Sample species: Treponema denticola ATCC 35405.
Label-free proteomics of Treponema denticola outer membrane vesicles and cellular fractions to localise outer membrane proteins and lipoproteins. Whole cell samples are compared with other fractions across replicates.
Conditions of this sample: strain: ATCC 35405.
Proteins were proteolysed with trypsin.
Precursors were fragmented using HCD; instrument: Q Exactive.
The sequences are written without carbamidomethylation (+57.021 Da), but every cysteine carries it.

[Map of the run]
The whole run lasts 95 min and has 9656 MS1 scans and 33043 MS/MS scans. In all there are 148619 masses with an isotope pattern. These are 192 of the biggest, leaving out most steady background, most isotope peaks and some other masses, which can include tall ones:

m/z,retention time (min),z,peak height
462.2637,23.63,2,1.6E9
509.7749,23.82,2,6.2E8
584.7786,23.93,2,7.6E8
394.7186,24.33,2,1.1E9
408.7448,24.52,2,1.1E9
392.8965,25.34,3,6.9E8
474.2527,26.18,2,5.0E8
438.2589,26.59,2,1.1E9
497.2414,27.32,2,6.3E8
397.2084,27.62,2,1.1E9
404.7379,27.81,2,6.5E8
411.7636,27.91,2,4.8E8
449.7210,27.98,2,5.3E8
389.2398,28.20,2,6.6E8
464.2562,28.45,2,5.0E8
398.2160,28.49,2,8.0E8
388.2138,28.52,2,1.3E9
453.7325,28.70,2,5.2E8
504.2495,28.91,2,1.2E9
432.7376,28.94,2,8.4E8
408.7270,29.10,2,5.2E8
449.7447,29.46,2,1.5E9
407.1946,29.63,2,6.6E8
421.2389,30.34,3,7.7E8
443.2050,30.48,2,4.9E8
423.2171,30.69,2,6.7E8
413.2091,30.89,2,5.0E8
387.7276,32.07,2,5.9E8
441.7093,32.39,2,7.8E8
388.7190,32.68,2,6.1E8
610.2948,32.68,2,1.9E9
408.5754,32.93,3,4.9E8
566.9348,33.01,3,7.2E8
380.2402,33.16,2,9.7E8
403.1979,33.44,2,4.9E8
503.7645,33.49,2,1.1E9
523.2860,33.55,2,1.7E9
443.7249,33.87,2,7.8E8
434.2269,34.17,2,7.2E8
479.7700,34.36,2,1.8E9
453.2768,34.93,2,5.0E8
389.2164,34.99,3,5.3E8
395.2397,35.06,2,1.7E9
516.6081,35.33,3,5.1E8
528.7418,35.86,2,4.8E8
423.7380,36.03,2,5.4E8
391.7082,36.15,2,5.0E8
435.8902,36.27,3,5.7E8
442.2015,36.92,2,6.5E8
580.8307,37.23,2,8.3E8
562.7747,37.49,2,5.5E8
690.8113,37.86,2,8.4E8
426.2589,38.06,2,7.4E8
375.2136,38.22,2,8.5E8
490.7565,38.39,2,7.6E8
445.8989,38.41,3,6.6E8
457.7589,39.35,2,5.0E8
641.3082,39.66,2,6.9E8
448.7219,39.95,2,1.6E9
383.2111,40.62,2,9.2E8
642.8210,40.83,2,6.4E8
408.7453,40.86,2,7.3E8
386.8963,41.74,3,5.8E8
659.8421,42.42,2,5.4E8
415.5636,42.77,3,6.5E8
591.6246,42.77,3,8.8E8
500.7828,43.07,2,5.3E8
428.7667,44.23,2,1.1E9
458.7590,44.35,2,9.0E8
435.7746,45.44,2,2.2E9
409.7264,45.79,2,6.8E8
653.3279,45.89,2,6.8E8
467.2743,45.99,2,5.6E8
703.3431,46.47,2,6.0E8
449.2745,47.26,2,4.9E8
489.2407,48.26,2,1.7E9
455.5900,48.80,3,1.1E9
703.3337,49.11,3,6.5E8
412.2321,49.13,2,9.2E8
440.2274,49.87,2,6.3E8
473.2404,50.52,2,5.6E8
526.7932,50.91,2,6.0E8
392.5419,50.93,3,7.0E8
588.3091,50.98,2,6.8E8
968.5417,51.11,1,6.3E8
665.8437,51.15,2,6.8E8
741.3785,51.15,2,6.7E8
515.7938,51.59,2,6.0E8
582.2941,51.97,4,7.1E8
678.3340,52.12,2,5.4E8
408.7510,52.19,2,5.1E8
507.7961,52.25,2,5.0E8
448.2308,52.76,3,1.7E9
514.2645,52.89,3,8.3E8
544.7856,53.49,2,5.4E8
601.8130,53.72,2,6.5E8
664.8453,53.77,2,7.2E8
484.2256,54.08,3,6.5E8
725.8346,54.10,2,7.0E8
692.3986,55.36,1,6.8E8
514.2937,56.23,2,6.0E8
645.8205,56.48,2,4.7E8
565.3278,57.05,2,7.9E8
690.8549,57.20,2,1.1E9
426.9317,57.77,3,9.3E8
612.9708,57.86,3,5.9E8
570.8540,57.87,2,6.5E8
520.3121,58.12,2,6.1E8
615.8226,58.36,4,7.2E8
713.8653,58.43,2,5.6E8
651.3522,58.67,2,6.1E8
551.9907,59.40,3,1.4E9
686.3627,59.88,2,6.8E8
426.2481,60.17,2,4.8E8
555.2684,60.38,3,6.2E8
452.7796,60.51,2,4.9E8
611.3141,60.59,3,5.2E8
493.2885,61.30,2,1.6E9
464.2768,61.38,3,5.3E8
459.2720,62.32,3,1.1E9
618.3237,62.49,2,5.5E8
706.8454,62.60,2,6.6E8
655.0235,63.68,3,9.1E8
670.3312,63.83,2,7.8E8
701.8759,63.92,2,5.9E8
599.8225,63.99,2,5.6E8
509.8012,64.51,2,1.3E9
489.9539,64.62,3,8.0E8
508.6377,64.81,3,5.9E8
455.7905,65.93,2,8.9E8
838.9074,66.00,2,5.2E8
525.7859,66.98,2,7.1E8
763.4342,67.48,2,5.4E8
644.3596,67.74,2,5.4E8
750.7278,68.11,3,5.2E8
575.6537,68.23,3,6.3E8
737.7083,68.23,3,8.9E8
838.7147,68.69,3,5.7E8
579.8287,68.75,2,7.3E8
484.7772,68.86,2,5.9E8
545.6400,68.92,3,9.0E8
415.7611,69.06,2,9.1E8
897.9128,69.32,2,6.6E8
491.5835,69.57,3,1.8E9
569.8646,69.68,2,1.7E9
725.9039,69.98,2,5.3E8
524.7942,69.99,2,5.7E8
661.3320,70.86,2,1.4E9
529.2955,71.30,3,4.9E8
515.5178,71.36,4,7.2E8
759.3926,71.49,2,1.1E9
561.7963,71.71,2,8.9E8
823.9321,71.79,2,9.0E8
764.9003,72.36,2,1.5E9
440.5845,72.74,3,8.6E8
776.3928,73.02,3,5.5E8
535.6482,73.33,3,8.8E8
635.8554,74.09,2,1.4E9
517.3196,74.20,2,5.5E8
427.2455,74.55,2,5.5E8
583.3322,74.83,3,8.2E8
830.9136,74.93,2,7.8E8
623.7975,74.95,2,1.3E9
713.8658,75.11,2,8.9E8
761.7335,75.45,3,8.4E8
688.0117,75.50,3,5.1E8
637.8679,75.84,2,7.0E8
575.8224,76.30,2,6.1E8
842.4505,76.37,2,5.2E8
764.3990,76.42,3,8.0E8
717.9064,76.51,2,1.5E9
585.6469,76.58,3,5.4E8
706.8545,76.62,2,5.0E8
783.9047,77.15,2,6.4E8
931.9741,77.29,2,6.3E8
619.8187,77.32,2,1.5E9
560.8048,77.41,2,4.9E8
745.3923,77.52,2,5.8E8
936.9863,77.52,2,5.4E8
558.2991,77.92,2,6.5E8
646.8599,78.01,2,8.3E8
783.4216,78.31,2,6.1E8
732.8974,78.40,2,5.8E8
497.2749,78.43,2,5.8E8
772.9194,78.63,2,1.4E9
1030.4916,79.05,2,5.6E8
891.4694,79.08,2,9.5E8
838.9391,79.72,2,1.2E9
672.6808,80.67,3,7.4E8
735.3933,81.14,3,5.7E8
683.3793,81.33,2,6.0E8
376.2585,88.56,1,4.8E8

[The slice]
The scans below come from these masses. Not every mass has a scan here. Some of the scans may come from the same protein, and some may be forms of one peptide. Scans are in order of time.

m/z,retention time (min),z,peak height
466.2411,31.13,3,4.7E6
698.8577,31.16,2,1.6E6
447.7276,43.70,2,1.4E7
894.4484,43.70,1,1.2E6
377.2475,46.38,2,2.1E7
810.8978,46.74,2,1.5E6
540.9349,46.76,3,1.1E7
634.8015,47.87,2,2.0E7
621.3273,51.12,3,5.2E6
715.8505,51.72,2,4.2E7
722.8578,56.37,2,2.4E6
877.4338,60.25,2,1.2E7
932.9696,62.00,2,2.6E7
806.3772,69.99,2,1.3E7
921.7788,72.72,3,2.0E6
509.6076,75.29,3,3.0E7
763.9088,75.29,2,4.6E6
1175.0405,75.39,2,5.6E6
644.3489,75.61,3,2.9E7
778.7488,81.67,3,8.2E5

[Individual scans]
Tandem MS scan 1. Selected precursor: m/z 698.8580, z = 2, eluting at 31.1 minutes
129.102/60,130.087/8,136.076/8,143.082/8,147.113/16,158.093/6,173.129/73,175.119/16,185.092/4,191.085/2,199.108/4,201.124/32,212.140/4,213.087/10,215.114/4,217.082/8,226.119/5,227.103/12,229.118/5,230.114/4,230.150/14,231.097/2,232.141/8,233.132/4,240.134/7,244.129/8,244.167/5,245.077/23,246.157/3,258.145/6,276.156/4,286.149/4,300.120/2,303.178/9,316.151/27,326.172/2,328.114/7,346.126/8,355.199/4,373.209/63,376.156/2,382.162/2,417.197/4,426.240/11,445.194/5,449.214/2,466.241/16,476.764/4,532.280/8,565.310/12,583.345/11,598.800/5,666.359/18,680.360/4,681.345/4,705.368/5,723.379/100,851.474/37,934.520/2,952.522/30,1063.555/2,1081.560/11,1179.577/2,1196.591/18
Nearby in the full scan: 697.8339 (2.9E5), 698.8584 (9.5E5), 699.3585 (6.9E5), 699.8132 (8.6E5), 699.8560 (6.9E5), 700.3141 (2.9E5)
Proposed peptide: SLDETKGTVYAGR - secure, 99%
Protein: Lipoprotein (TDE_0139, Q73RF0)
Peak assignments:
- 136.076: immonium Y
- 158.093: y1-NH3
- 173.129: a2
- 175.119: y1
- 201.124: b2
- 212.140: internal-TK-H2O
- 213.087: internal-ET-H2O
- 215.114: y2-NH3
- 217.082: internal-DE-CO
- 229.118: internal-LD
- 230.150: internal-TK
- 231.097: internal-ET
- 232.141: y2
- 240.134: internal-GTV-H2O
- 245.077: internal-DE
- 258.145: internal-GTV
- 286.149: y3-NH3
- 303.178: y3
- 316.151: b3
- 328.114: internal-DET-H2O
- 346.126: internal-DET
- 417.197: a4
- 426.240: y8 2+
- 445.194: b4
- 449.214: y4-NH3
- 466.241: y4
- 476.764: y9 2+
- 532.280: y10-H2O 2+
- 565.310: y5
- 598.800: y11 2+
- 666.359: y6
- 705.368: y7-H2O
- 723.379: y7
- 851.474: y8
- 934.520: y9-H2O
- 952.522: y9
- 1063.555: y10-H2O
- 1081.560: y10
- 1196.591: y11

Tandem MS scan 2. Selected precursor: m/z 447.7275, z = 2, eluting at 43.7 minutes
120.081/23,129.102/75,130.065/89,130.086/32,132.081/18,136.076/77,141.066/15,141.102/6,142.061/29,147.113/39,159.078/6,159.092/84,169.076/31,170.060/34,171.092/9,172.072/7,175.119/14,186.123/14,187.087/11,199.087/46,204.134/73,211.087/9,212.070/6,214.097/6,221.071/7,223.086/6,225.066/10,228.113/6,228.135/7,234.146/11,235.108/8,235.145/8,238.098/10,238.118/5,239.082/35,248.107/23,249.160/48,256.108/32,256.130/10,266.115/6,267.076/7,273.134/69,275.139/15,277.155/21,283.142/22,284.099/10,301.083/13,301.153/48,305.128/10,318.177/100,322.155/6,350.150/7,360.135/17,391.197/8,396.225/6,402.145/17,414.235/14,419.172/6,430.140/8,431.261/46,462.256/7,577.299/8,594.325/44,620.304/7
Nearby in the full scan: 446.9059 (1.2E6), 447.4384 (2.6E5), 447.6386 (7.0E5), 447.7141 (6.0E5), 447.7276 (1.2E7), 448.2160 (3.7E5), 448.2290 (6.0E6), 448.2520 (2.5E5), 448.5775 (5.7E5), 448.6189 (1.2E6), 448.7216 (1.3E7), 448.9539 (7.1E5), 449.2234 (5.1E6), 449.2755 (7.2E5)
Proposed peptide: NWYINGK - probable, 95%
Protein: Lipoprotein (TDE_0139, Q73RF0)
Peak assignments:
- 129.102: y1-H2O
- 130.086: y1-NH3
- 136.076: immonium Y
- 147.113: y1
- 159.092: immonium W
- 172.072: internal-NG
- 186.123: y2-H2O
- 204.134: y2
- 228.135: internal-IN
- 249.160: internal-YI-CO
- 273.134: a2
- 277.155: internal-YI
- 301.153: y3-NH3
- 318.177: y3
- 322.155: internal-WY-CO
- 350.150: internal-WY
- 391.197: internal-YIN
- 414.235: y4-NH3
- 431.261: y4
- 577.299: y5-NH3
- 594.325: y5

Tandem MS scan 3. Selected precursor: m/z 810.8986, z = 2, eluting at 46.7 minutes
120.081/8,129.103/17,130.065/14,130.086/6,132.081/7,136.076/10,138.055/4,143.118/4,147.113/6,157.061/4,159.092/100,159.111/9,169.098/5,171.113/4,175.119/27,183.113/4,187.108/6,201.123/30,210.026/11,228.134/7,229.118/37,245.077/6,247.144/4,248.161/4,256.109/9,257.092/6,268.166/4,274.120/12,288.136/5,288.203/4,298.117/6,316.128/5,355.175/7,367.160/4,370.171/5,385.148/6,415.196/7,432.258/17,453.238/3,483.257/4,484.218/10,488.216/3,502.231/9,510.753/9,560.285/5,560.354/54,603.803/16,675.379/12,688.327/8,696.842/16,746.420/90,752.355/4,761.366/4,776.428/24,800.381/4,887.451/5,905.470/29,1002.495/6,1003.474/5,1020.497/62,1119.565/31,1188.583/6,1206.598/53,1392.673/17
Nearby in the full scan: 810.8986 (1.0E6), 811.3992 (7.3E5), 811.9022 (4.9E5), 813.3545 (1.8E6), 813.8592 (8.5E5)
Proposed peptide: VEWSVDETDKGSIR - secure, 99%
Protein: Lipoprotein (TDE_0139, Q73RF0)
Peak assignments:
- 159.092: immonium W
- 159.111: internal-SV-CO
- 169.098: internal-SV-H2O
- 175.119: y1
- 187.108: internal-SV
- 201.123: a2
- 229.118: b2
- 245.077: internal-DE
- 256.109: internal-WS-H2O
- 274.120: internal-WS
- 288.136: internal-EW-CO
- 288.203: y2
- 298.117: internal-EW-H2O
- 316.128: internal-EW
- 415.196: b3
- 432.258: y4
- 453.238: y8 2+
- 484.218: b4-H2O
- 488.216: internal-WSVD
- 502.231: b4
- 510.753: y9 2+
- 560.285: y10 2+
- 560.354: y5
- 603.803: y11 2+
- 675.379: y6
- 688.327: y12-NH3 2+
- 696.842: y12 2+
- 752.355: y13-H2O 2+
- 761.366: y13 2+
- 776.428: y7
- 887.451: y8-H2O
- 905.470: y8
- 1002.495: y9-H2O
- 1003.474: y9-NH3
- 1020.497: y9
- 1119.565: y10
- 1188.583: y11-H2O
- 1206.598: y11
- 1392.673: y12

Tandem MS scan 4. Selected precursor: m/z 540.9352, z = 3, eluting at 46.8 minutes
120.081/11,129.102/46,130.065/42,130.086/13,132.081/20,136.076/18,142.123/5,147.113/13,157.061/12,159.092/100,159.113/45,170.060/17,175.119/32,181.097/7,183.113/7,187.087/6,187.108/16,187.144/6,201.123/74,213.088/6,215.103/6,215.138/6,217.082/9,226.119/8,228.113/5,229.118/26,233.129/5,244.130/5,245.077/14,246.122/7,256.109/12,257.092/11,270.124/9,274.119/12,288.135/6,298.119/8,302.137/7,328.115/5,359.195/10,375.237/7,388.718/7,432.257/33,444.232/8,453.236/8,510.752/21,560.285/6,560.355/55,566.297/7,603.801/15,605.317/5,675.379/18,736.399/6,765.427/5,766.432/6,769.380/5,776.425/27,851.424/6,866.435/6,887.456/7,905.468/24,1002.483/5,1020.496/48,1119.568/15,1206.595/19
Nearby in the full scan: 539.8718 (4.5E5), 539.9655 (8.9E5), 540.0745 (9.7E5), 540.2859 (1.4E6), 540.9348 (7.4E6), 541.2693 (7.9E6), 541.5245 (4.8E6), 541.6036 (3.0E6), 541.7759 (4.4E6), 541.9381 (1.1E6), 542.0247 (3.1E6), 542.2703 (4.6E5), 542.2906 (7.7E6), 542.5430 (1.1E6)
Same neutral mass as scan 3, in a different charge state and at about the same time. The peaks in common include scan 3's y8, y8 2+, y9, y9 2+, y10, y10 2+, y11 and y11 2+.
Proposed peptide: VEWSVDETDKGSIR - secure, 99%
Protein: Lipoprotein (TDE_0139, Q73RF0)
Peak assignments:
- 159.092: immonium W
- 159.113: internal-SV-CO
- 175.119: y1
- 187.108: internal-SV
- 201.123: a2
- 215.103: internal-VD
- 217.082: internal-TD
- 229.118: b2
- 244.130: internal-DK
- 245.077: internal-DE
- 246.122: internal-WS-CO
- 256.109: internal-WS-H2O
- 274.119: internal-WS
- 302.137: internal-SVD
- 375.237: y3
- 388.718: y7 2+
- 432.257: y4
- 444.232: y8-H2O 2+
- 453.236: y8 2+
- 510.752: y9 2+
- 560.285: y10 2+
- 560.355: y5
- 603.801: y11 2+
- 675.379: y6
- 776.425: y7
- 887.456: y8-H2O
- 905.468: y8
- 1002.483: y9-H2O
- 1020.496: y9
- 1119.568: y10
- 1206.595: y11

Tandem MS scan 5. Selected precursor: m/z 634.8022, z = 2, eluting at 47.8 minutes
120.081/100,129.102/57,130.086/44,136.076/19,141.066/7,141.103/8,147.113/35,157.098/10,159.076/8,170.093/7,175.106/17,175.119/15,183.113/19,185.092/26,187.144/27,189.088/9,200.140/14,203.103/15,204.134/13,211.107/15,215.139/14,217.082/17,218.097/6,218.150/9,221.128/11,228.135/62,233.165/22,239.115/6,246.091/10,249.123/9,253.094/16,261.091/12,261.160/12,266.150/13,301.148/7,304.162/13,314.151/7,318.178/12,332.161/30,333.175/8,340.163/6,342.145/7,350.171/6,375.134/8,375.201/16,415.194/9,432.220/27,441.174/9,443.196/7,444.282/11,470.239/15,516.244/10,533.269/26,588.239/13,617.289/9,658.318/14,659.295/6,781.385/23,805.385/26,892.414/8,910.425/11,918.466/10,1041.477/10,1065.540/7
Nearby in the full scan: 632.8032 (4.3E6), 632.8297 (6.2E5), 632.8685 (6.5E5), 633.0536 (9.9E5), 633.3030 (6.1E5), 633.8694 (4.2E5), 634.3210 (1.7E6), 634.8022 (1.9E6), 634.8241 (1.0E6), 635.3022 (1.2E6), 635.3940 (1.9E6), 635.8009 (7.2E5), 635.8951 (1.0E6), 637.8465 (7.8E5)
Proposed peptide: INMEFTTGGNGK - secure, 99%
Protein: Lipoprotein (TDE_0139, Q73RF0)
Peak assignments:
- 120.081: immonium F
- 129.102: y1-H2O
- 130.086: y1-NH3
- 141.066: internal-TG-H2O
- 147.113: y1
- 159.076: internal-TG
- 175.106: internal-TT-CO
- 185.092: internal-TT-H2O
- 200.140: a2
- 203.103: internal-TT
- 204.134: y2
- 211.107: b2-NH3
- 218.097: internal-NM-CO
- 221.128: internal-FT-CO
- 228.135: b2
- 246.091: internal-NM
- 249.123: internal-FT
- 261.091: internal-ME
- 301.148: y3-NH3
- 318.178: y3
- 332.161: internal-FTT-H2O
- 342.145: b3-NH3
- 350.171: internal-FTT
- 375.134: internal-NME
- 375.201: y4
- 415.194: y5-NH3
- 432.220: y5
- 516.244: y6-NH3
- 533.269: y6
- 617.289: y7-NH3
- 781.385: y8
- 892.414: y9-H2O
- 910.425: y9
- 1041.477: y10

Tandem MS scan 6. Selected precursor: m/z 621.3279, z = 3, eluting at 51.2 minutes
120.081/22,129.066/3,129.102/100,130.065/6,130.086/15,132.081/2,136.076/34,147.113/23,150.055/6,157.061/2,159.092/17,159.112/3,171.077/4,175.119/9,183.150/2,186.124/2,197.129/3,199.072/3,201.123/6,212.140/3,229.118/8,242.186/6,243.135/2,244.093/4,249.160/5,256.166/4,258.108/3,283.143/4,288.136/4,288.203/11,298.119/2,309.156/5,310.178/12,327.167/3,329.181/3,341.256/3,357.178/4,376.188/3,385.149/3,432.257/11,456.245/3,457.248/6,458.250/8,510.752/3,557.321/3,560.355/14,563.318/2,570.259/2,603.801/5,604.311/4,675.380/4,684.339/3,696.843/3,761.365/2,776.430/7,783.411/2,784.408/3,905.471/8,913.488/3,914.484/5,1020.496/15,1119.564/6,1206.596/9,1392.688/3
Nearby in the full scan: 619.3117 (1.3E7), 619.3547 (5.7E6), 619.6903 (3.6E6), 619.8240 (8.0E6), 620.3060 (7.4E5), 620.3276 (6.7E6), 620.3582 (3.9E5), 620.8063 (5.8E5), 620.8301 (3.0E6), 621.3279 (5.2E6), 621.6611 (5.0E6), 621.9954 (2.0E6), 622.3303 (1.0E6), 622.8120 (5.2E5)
Against scan 4, the neutral mass is about 241.18 Da heavier. Shared peaks include scan 4's y6, y7, y8, y9, y9 2+, y10, y11 and y11 2+.
Proposed peptide: IKVEWSVDETDKGSIR - secure, 99%
Protein: Lipoprotein (TDE_0139, Q73RF0)
Peak assignments:
- 159.092: immonium W
- 175.119: y1
- 242.186: b2
- 288.203: y2
- 341.256: b3
- 432.257: y4
- 510.752: y9 2+
- 560.355: y5
- 603.801: y11 2+
- 675.380: y6
- 696.843: y12 2+
- 761.365: y13 2+
- 776.430: y7
- 905.471: y8
- 1020.496: y9
- 1119.564: y10
- 1206.596: y11
- 1392.688: y12

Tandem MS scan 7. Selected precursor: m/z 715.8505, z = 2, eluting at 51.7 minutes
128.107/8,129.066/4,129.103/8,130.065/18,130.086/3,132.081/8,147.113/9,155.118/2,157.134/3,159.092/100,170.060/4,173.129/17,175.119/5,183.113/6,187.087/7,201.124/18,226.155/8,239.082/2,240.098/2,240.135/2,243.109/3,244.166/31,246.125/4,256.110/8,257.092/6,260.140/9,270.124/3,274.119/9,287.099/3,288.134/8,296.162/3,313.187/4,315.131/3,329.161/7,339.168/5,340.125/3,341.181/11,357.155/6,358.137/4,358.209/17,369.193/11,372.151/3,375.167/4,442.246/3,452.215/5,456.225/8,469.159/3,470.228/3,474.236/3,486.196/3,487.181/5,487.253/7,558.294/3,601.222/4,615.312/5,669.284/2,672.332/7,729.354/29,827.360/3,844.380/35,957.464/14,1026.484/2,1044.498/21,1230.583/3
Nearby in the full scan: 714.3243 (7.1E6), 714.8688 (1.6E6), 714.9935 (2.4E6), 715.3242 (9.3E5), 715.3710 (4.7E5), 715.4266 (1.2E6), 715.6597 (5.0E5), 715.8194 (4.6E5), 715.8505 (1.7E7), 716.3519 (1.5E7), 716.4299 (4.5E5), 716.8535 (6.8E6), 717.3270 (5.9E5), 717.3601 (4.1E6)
Proposed peptide: VTWSIDGGGAENPK - secure, 99%
Protein: Lipoprotein (TDE_0139, Q73RF0)
Peak assignments:
- 129.066: internal-GA
- 129.103: y1-H2O
- 130.086: y1-NH3
- 147.113: y1
- 159.092: immonium W
- 173.129: a2
- 183.113: b2-H2O
- 201.124: b2
- 226.155: y2-H2O
- 243.109: internal-GGGA
- 244.166: y2
- 246.125: internal-WS-CO
- 256.110: internal-WS-H2O
- 260.140: internal-TW-CO
- 270.124: internal-TW-H2O
- 274.119: internal-WS
- 287.099: internal-DGGG
- 288.134: internal-TW
- 315.131: internal-AEN
- 341.181: y3-NH3
- 357.155: internal-TWS-H2O
- 358.209: y3
- 369.193: b3-H2O
- 372.151: internal-GAEN
- 375.167: internal-TWS
- 456.225: b4-H2O
- 470.228: y4-NH3
- 474.236: b4
- 487.253: y4
- 558.294: y5
- 615.312: y6
- 672.332: y7
- 729.354: y8
- 827.360: y9-NH3
- 844.380: y9
- 957.464: y10
- 1026.484: y11-H2O
- 1044.498: y11
- 1230.583: y12

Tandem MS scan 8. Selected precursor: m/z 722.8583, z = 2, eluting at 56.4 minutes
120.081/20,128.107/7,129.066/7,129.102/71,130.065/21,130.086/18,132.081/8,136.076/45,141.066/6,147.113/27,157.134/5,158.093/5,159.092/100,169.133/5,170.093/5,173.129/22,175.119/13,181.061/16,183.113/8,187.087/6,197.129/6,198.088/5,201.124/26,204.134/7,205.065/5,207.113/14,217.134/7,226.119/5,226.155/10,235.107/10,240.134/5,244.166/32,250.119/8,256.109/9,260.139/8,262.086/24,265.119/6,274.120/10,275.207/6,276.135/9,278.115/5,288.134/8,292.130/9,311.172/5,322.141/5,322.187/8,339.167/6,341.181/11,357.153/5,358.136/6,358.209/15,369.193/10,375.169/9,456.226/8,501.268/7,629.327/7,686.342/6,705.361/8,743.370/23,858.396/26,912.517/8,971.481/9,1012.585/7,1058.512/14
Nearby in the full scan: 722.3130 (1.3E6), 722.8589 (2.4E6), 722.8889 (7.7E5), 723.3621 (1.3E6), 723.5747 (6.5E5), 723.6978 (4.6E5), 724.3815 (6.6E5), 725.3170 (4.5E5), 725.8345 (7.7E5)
Compared with scan 7, the neutral mass is about 14.02 Da heavier. Recurring here: that scan's b2, y1, y2 and y3. Moved by the same mass: that scan's y4 to 501.268, y6 to 629.327, y7 to 686.342, y8 to 743.370, y9 to 858.396.
Proposed peptide: VTWSIDGGGAE(+14.02)NPK - probable, 90%
Protein: Lipoprotein (TDE_0139, Q73RF0)
Peak assignments:
- 129.066: internal-GA
- 129.102: y1-H2O
- 130.086: y1-NH3
- 147.113: y1
- 159.092: immonium W
- 173.129: a2
- 183.113: b2-H2O
- 201.124: b2
- 226.155: y2-H2O
- 244.166: y2
- 256.109: internal-WS-H2O
- 260.139: internal-TW-CO
- 274.120: internal-WS
- 288.134: internal-TW
- 341.181: y3-NH3
- 358.209: y3
- 369.193: b3-H2O
- 375.169: internal-TWS
- 456.226: b4-H2O
- 501.268: y4
- 629.327: y6
- 686.342: y7
- 743.370: y8
- 858.396: y9
- 971.481: y10
- 1058.512: y11

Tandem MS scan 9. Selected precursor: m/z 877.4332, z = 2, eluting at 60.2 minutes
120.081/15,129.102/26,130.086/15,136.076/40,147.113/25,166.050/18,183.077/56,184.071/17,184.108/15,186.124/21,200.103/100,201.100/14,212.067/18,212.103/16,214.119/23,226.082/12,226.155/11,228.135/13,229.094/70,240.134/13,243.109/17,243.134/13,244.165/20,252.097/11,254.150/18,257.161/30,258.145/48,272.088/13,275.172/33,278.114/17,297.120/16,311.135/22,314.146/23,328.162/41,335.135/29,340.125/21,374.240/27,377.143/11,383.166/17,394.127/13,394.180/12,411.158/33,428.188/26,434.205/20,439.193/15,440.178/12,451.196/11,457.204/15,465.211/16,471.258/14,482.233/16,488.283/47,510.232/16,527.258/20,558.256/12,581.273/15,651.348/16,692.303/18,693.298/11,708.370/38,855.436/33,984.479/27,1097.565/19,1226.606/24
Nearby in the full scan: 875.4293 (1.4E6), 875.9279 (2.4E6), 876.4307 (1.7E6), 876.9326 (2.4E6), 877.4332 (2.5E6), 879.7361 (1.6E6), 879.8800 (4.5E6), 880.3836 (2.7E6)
Proposed peptide: AQNNVEIEFGYNVQK at M+1 - secure, 99%
Protein: Lipoprotein (TDE_0139, Q73RF0)
Peak assignments:
- 120.081: immonium F
- 129.102: y1-H2O
- 130.086: y1-NH3
- 136.076: immonium Y
- 147.113: y1
- 183.077: b2-NH3
- 186.124: internal-NV-CO
- 200.103: b2
- 201.100: internal-NN-CO
- 214.119: internal-NV
- 228.135: internal-VQ
- 229.094: internal-NN
- 243.109: internal-QN
- 243.134: internal-EI
- 257.161: y2-H2O
- 258.145: y2-NH3
- 275.172: y2
- 278.114: internal-YN
- 297.120: b3-NH3
- 314.146: b3
- 328.162: internal-NNV
- 335.135: internal-GYN
- 374.240: y3
- 411.158: b4-NH3
- 428.188: b4
- 434.205: internal-GYNV
- 457.204: internal-NNVE
- 471.258: y4-NH3
- 488.283: y4
- 510.232: b5-NH3
- 527.258: b5
- 651.348: y5
- 708.370: y6
- 855.436: y7
- 984.479: y8
- 1097.565: y9
- 1226.606: y10

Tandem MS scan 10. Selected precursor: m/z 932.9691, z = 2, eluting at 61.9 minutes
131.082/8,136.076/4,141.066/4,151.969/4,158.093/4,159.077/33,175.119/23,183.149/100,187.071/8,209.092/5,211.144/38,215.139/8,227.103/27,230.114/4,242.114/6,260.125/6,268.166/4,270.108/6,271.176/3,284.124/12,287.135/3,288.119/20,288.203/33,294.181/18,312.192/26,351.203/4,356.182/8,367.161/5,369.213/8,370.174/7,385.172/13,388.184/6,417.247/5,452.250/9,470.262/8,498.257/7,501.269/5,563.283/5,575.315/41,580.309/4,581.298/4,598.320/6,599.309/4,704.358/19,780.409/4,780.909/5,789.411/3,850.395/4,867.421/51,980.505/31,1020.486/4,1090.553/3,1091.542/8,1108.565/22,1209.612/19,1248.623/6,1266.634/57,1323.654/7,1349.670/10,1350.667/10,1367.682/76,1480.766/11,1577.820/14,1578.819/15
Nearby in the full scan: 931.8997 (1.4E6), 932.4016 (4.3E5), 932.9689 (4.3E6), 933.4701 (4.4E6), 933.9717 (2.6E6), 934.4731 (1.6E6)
Proposed peptide: TGEPITGTQIYEGTELR - secure, 99%
Protein: Lipoprotein (TDE_0139, Q73RF0)
Peak assignments:
- 131.082: a2
- 136.076: immonium Y
- 141.066: b2-H2O
- 158.093: y1-NH3
- 159.077: b2
- 175.119: y1
- 183.149: internal-PI-CO
- 187.071: internal-GE
- 209.092: internal-EP-H2O
- 211.144: internal-PI
- 215.139: internal-IT
- 227.103: internal-EP
- 230.114: internal-TQ
- 260.125: a3
- 270.108: b3-H2O
- 271.176: y2-NH3
- 284.124: internal-GEP
- 287.135: internal-GTQ
- 288.119: b3
- 288.203: y2
- 294.181: internal-PIT-H2O
- 312.192: internal-PIT
- 367.161: b4-H2O
- 369.213: internal-PITG
- 385.172: b4
- 388.184: internal-TGTQ
- 417.247: y3
- 470.262: a5
- 498.257: b5
- 501.269: y4-NH3
- 575.315: y5
- 581.298: b6-H2O
- 598.320: internal-PITGTQ
- 599.309: b6
- 704.358: y6
- 780.409: y14-H2O 2+
- 780.909: y14-H2O 2+ M+1
- 789.411: y14 2+
- 850.395: y7-NH3
- 867.421: y7
- 980.505: y8
- 1090.553: y9-H2O
- 1091.542: y9-NH3
- 1108.565: y9
- 1209.612: y10
- 1248.623: y11-H2O
- 1266.634: y11
- 1349.670: y12-H2O
- 1350.667: y12-NH3
- 1367.682: y12
- 1480.766: y13
- 1577.820: y14
- 1578.819: y14 M+1

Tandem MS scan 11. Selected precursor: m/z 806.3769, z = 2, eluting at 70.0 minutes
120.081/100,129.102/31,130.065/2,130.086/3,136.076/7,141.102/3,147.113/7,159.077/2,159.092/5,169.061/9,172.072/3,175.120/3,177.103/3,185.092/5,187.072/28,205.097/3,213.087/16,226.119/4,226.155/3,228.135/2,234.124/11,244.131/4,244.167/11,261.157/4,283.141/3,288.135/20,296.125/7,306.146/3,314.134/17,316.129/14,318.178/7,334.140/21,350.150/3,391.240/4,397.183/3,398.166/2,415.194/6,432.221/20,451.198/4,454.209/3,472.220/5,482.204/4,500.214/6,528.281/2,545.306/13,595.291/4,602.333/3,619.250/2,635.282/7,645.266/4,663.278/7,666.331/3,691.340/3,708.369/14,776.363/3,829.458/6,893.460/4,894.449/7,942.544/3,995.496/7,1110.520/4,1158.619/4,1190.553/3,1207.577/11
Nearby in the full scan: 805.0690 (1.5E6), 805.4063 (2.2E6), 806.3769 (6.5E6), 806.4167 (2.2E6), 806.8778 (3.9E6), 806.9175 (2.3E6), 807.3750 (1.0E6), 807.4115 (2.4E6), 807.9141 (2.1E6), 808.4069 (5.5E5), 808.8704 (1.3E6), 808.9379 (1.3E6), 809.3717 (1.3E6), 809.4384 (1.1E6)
Proposed peptide: EGFAPDTWYINGNK - secure, 99%
Protein: Lipoprotein (TDE_0139, Q73RF0)
Peak assignments:
- 120.081: immonium F
- 129.102: y1-H2O
- 130.086: y1-NH3
- 136.076: immonium Y
- 147.113: y1
- 159.077: a2
- 159.092: immonium W
- 169.061: b2-H2O
- 172.072: internal-NG
- 177.103: internal-GF-CO
- 185.092: internal-PD-CO
- 187.072: b2
- 205.097: internal-GF
- 213.087: internal-PD
- 228.135: internal-IN
- 244.131: y2-NH3
- 261.157: y2
- 288.135: internal-TW
- 296.125: internal-PDT-H2O
- 306.146: a3
- 314.134: internal-PDT
- 316.129: b3-H2O
- 318.178: y3
- 334.140: b3
- 350.150: internal-WY
- 415.194: y4-NH3
- 432.221: y4
- 451.198: internal-TWY
- 500.214: internal-PDTW
- 528.281: y5-NH3
- 545.306: y5
- 595.291: y10-H2O 2+
- 663.278: internal-PDTWY
- 691.340: y6-NH3
- 708.369: y6
- 776.363: internal-PDTWYI
- 894.449: y7
- 995.496: y8
- 1110.520: y9
- 1190.553: y10-NH3
- 1207.577: y10

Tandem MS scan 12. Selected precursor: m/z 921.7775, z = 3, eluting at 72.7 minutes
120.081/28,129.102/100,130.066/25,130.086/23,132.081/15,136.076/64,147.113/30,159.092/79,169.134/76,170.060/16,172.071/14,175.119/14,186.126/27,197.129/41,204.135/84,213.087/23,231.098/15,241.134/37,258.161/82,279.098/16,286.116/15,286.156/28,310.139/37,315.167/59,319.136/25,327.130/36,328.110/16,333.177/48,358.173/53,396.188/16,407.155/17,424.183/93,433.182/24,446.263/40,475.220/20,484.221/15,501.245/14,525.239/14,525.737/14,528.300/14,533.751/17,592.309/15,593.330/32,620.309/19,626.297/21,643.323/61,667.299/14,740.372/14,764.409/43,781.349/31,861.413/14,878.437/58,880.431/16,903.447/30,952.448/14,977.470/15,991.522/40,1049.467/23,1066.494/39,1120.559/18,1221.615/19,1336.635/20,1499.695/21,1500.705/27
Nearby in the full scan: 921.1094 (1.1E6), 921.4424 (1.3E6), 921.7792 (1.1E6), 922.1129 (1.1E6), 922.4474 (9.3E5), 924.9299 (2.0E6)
Proposed peptide: WVKNDPPDNPVYDTELNGNFLEGK at M+2 - secure, 99%
Protein: Lipoprotein (TDE_0139, Q73RF0)
Peak assignments:
- 120.081: immonium F
- 129.102: y1-H2O
- 130.086: y1-NH3
- 136.076: immonium Y
- 147.113: y1
- 159.092: immonium W
- 169.134: internal-PV-CO
- 172.071: internal-NG
- 186.126: y2-H2O
- 197.129: internal-PV
- 204.135: y2
- 213.087: internal-DP
- 231.098: internal-TE
- 258.161: a2
- 279.098: internal-YD
- 286.116: internal-NGN
- 286.156: b2
- 310.139: internal-DPP
- 315.167: y3-H2O
- 327.130: internal-NDP
- 333.177: y3
- 358.173: internal-KND
- 424.183: internal-NDPP
- 433.182: internal-NGNF
- 446.263: y4
- 475.220: internal-PVYD
- 525.239: b9-NH3 2+
- 525.737: b9-NH3 2+ M+1
- 528.300: b4
- 533.751: b9 2+
- 593.330: y5
- 620.309: internal-PPDNPV
- 626.297: b5-NH3
- 643.323: b5
- 740.372: b6
- 861.413: y8-NH3
- 878.437: y8
- 952.448: b8
- 991.522: y9
- 1049.467: b9-NH3
- 1066.494: b9
- 1120.559: y10
- 1221.615: y11
- 1336.635: y12
- 1499.695: y13
- 1500.705: y13 M+1

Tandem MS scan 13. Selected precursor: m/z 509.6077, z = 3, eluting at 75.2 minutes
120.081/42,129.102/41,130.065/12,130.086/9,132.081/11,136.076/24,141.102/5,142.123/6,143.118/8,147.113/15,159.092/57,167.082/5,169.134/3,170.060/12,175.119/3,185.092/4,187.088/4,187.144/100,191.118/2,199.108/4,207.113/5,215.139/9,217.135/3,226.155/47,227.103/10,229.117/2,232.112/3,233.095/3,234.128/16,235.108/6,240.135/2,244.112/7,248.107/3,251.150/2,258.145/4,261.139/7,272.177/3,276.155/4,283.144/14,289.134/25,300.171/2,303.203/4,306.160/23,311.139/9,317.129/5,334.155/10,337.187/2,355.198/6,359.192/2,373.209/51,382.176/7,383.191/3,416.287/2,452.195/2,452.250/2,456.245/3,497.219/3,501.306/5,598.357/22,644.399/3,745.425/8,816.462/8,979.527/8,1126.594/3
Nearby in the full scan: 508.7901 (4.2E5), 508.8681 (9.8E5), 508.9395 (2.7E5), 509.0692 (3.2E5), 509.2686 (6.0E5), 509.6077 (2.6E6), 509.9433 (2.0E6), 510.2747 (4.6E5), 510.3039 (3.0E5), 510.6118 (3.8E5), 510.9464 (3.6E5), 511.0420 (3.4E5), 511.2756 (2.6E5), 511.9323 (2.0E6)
Proposed peptide: TLWFYAFPKPEK - secure, 99%
Protein: Lipoprotein (TDE_0139, Q73RF0)
Peak assignments:
- 120.081: immonium F
- 129.102: y1-H2O
- 130.086: y1-NH3
- 136.076: immonium Y
- 147.113: y1
- 159.092: immonium W
- 187.144: a2
- 199.108: internal-PE-CO
- 207.113: internal-YA-CO
- 215.139: b2
- 226.155: internal-PK
- 227.103: internal-PE
- 235.108: internal-YA
- 258.145: y2-H2O
- 272.177: internal-LW-CO
- 276.155: y2
- 283.144: internal-FY-CO
- 300.171: internal-LW
- 306.160: internal-WF-CO
- 311.139: internal-FY
- 334.155: internal-WF
- 355.198: y3-H2O
- 373.209: y3
- 382.176: internal-FYA
- 452.250: internal-PKPE
- 497.219: internal-WFY
- 501.306: y4
- 598.357: y5
- 745.425: y6
- 816.462: y7
- 979.527: y8
- 1126.594: y9

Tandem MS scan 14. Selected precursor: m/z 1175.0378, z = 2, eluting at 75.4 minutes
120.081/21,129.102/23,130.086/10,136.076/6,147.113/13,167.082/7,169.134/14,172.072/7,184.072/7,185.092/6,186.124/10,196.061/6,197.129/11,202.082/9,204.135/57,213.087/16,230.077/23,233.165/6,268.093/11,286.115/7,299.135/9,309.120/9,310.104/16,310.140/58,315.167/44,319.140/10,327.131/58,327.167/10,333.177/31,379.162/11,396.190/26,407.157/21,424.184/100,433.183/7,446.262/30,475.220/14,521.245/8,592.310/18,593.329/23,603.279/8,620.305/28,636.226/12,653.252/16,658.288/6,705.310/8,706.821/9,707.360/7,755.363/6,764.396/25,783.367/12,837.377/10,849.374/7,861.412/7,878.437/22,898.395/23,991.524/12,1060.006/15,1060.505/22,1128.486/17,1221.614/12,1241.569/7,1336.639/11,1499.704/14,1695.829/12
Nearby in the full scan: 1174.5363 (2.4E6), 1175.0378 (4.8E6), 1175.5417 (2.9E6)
Proposed peptide: NDPPDNPVYDTELNGNFLEGK at M+1 - secure, 99%
Protein: Lipoprotein (TDE_0139, Q73RF0)
Peak assignments:
- 120.081: immonium F
- 129.102: y1-H2O
- 130.086: y1-NH3
- 136.076: immonium Y
- 147.113: y1
- 169.134: internal-PV-CO
- 172.072: internal-NG
- 185.092: internal-DP-CO
- 186.124: y2-H2O
- 197.129: internal-PV
- 202.082: a2
- 204.135: y2
- 213.087: internal-DP
- 230.077: b2
- 286.115: internal-NGN
- 299.135: a3
- 309.120: b3-H2O
- 310.104: b3-NH3
- 310.140: internal-DPP
- 315.167: y3-H2O
- 319.140: internal-GNF
- 327.131: b3
- 333.177: y3
- 396.190: a4
- 407.157: b4-NH3
- 424.184: b4
- 433.183: internal-NGNF
- 446.262: y4
- 475.220: internal-PVYD
- 593.329: y5
- 620.305: internal-PPDNPV
- 636.226: b6-NH3
- 653.252: b6
- 705.310: internal-PVYDTE
- 764.396: y7
- 849.374: b8
- 861.412: y8-NH3
- 878.437: y8
- 991.524: y9
- 1060.006: y19 2+
- 1060.505: y19 2+ M+1
- 1221.614: y11
- 1336.639: y12
- 1499.704: y13
- 1695.829: y15

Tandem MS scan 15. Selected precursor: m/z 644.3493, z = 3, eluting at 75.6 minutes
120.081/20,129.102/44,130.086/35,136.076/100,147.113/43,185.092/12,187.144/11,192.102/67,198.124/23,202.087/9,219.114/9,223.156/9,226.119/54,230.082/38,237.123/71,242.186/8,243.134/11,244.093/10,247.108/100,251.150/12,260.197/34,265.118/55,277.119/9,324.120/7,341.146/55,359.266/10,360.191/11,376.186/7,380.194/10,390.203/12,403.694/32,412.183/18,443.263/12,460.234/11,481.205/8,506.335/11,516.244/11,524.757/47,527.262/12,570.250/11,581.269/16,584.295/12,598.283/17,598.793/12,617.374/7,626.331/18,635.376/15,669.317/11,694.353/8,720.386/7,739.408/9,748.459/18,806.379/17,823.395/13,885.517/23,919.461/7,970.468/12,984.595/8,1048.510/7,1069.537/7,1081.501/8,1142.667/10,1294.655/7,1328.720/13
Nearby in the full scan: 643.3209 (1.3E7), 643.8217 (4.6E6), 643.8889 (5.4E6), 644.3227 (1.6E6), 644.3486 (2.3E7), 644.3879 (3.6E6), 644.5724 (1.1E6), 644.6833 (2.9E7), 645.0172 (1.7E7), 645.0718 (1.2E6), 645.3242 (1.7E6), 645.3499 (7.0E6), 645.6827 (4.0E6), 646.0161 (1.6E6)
Proposed peptide: YTIPQDASAVHIEFVLK - secure, 99%
Protein: Lipoprotein (TDE_0139, Q73RF0)
Peak assignments:
- 120.081: immonium F
- 129.102: y1-H2O
- 130.086: y1-NH3
- 136.076: immonium Y
- 147.113: y1
- 198.124: internal-PQ-CO
- 223.156: internal-HI-CO
- 226.119: internal-PQ
- 237.123: a2
- 242.186: y2-H2O
- 243.134: internal-IE
- 244.093: internal-QD
- 247.108: b2-H2O
- 251.150: internal-HI
- 260.197: y2
- 265.118: b2
- 277.119: internal-EF
- 341.146: internal-PQD
- 359.266: y3
- 360.191: b3-H2O
- 376.186: internal-EFV
- 380.194: internal-HIE
- 390.203: internal-IEF
- 412.183: internal-PQDA
- 443.263: y7 2+
- 506.335: y4
- 527.262: internal-HIEF
- 570.250: internal-PQDASA
- 635.376: y5
- 720.386: y13-NH3 2+
- 748.459: y6
- 885.517: y7
- 984.595: y8
- 1142.667: y10
- 1328.720: y12

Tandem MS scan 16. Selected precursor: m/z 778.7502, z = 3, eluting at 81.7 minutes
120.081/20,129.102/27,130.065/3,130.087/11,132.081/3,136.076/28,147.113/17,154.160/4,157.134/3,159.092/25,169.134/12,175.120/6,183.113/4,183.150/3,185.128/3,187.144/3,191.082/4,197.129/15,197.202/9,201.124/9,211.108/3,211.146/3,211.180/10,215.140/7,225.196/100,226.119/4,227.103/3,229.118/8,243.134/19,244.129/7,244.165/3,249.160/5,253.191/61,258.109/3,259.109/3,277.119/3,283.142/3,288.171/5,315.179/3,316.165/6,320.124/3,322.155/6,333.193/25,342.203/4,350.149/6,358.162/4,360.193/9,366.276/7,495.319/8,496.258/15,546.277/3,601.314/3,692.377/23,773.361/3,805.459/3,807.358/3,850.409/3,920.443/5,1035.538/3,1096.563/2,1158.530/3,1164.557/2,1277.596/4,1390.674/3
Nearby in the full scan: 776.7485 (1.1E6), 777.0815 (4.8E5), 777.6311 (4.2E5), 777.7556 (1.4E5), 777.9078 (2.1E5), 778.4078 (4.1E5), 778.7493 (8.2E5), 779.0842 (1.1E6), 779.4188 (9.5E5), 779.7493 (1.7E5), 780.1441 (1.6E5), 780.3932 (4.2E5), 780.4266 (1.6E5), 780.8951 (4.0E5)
Proposed peptide: (+26.02)-ILIEVEFGDKETEIPVYWK - probable, 85%
Protein: Lipoprotein (TDE_0139, Q73RF0)
Peak assignments:
- 120.081: immonium F
- 129.102: y1-H2O
- 130.087: y1-NH3
- 136.076: immonium Y
- 147.113: y1
- 159.092: immonium W
- 169.134: internal-PV-CO
- 183.150: internal-IP-CO
- 197.129: internal-PV
- 201.124: internal-EV-CO
- 211.108: internal-EV-H2O
- 211.146: internal-IP
- 215.140: internal-IE-CO
- 225.196: a2
- 229.118: internal-EV
- 243.134: internal-IE
- 244.129: internal-DK
- 253.191: b2
- 259.109: internal-EF-H2O
- 277.119: internal-EF
- 315.179: y2-H2O
- 316.165: y2-NH3
- 320.124: internal-FGD
- 322.155: internal-YW-CO
- 333.193: y2
- 342.203: internal-IEV
- 350.149: internal-YW
- 358.162: internal-EVE
- 360.193: internal-PVY
- 366.276: b3
- 495.319: b4
- 496.258: y3
- 692.377: y5
- 805.459: y6

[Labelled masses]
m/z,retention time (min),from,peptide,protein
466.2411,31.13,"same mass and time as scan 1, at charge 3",SLDETKGTVYAGR,Lipoprotein (Q73RF0)
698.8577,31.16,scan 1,SLDETKGTVYAGR,Lipoprotein (Q73RF0)
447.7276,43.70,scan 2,NWYINGK,Lipoprotein (Q73RF0)
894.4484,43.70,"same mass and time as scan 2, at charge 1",NWYINGK,Lipoprotein (Q73RF0)
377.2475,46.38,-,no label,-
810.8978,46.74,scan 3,VEWSVDETDKGSIR,Lipoprotein (Q73RF0)
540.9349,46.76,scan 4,VEWSVDETDKGSIR,Lipoprotein (Q73RF0)
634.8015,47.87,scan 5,INMEFTTGGNGK,Lipoprotein (Q73RF0)
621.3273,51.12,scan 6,IKVEWSVDETDKGSIR,Lipoprotein (Q73RF0)
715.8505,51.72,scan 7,VTWSIDGGGAENPK,Lipoprotein (Q73RF0)
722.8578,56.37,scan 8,VTWSIDGGGAE(+14.02)NPK,Lipoprotein (Q73RF0)
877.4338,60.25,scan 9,AQNNVEIEFGYNVQK at M+1,Lipoprotein (Q73RF0)
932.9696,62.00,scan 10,TGEPITGTQIYEGTELR,Lipoprotein (Q73RF0)
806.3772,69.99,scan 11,EGFAPDTWYINGNK,Lipoprotein (Q73RF0)
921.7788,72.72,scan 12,WVKNDPPDNPVYDTELNGNFLEGK at M+2,Lipoprotein (Q73RF0)
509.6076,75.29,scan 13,TLWFYAFPKPEK,Lipoprotein (Q73RF0)
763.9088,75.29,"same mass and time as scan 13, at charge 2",TLWFYAFPKPEK,Lipoprotein (Q73RF0)
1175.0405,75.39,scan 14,NDPPDNPVYDTELNGNFLEGK at M+1,Lipoprotein (Q73RF0)
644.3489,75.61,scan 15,YTIPQDASAVHIEFVLK,Lipoprotein (Q73RF0)
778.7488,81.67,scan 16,(+26.02)-ILIEVEFGDKETEIPVYWK,Lipoprotein (Q73RF0)

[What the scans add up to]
- Scans 1, 2, 3, 4, 5, 6, 7, 8, 9, 10, 11, 12, 13, 14, 15 and 16: 14 peptides of Lipoprotein (TDE_0139, Q73RF0). These scans cover residues 43-56, 126-142, 164-199, 203-224, 232-263, 340-355, 387-400, 437-448 and 456-472 of its 820 residues.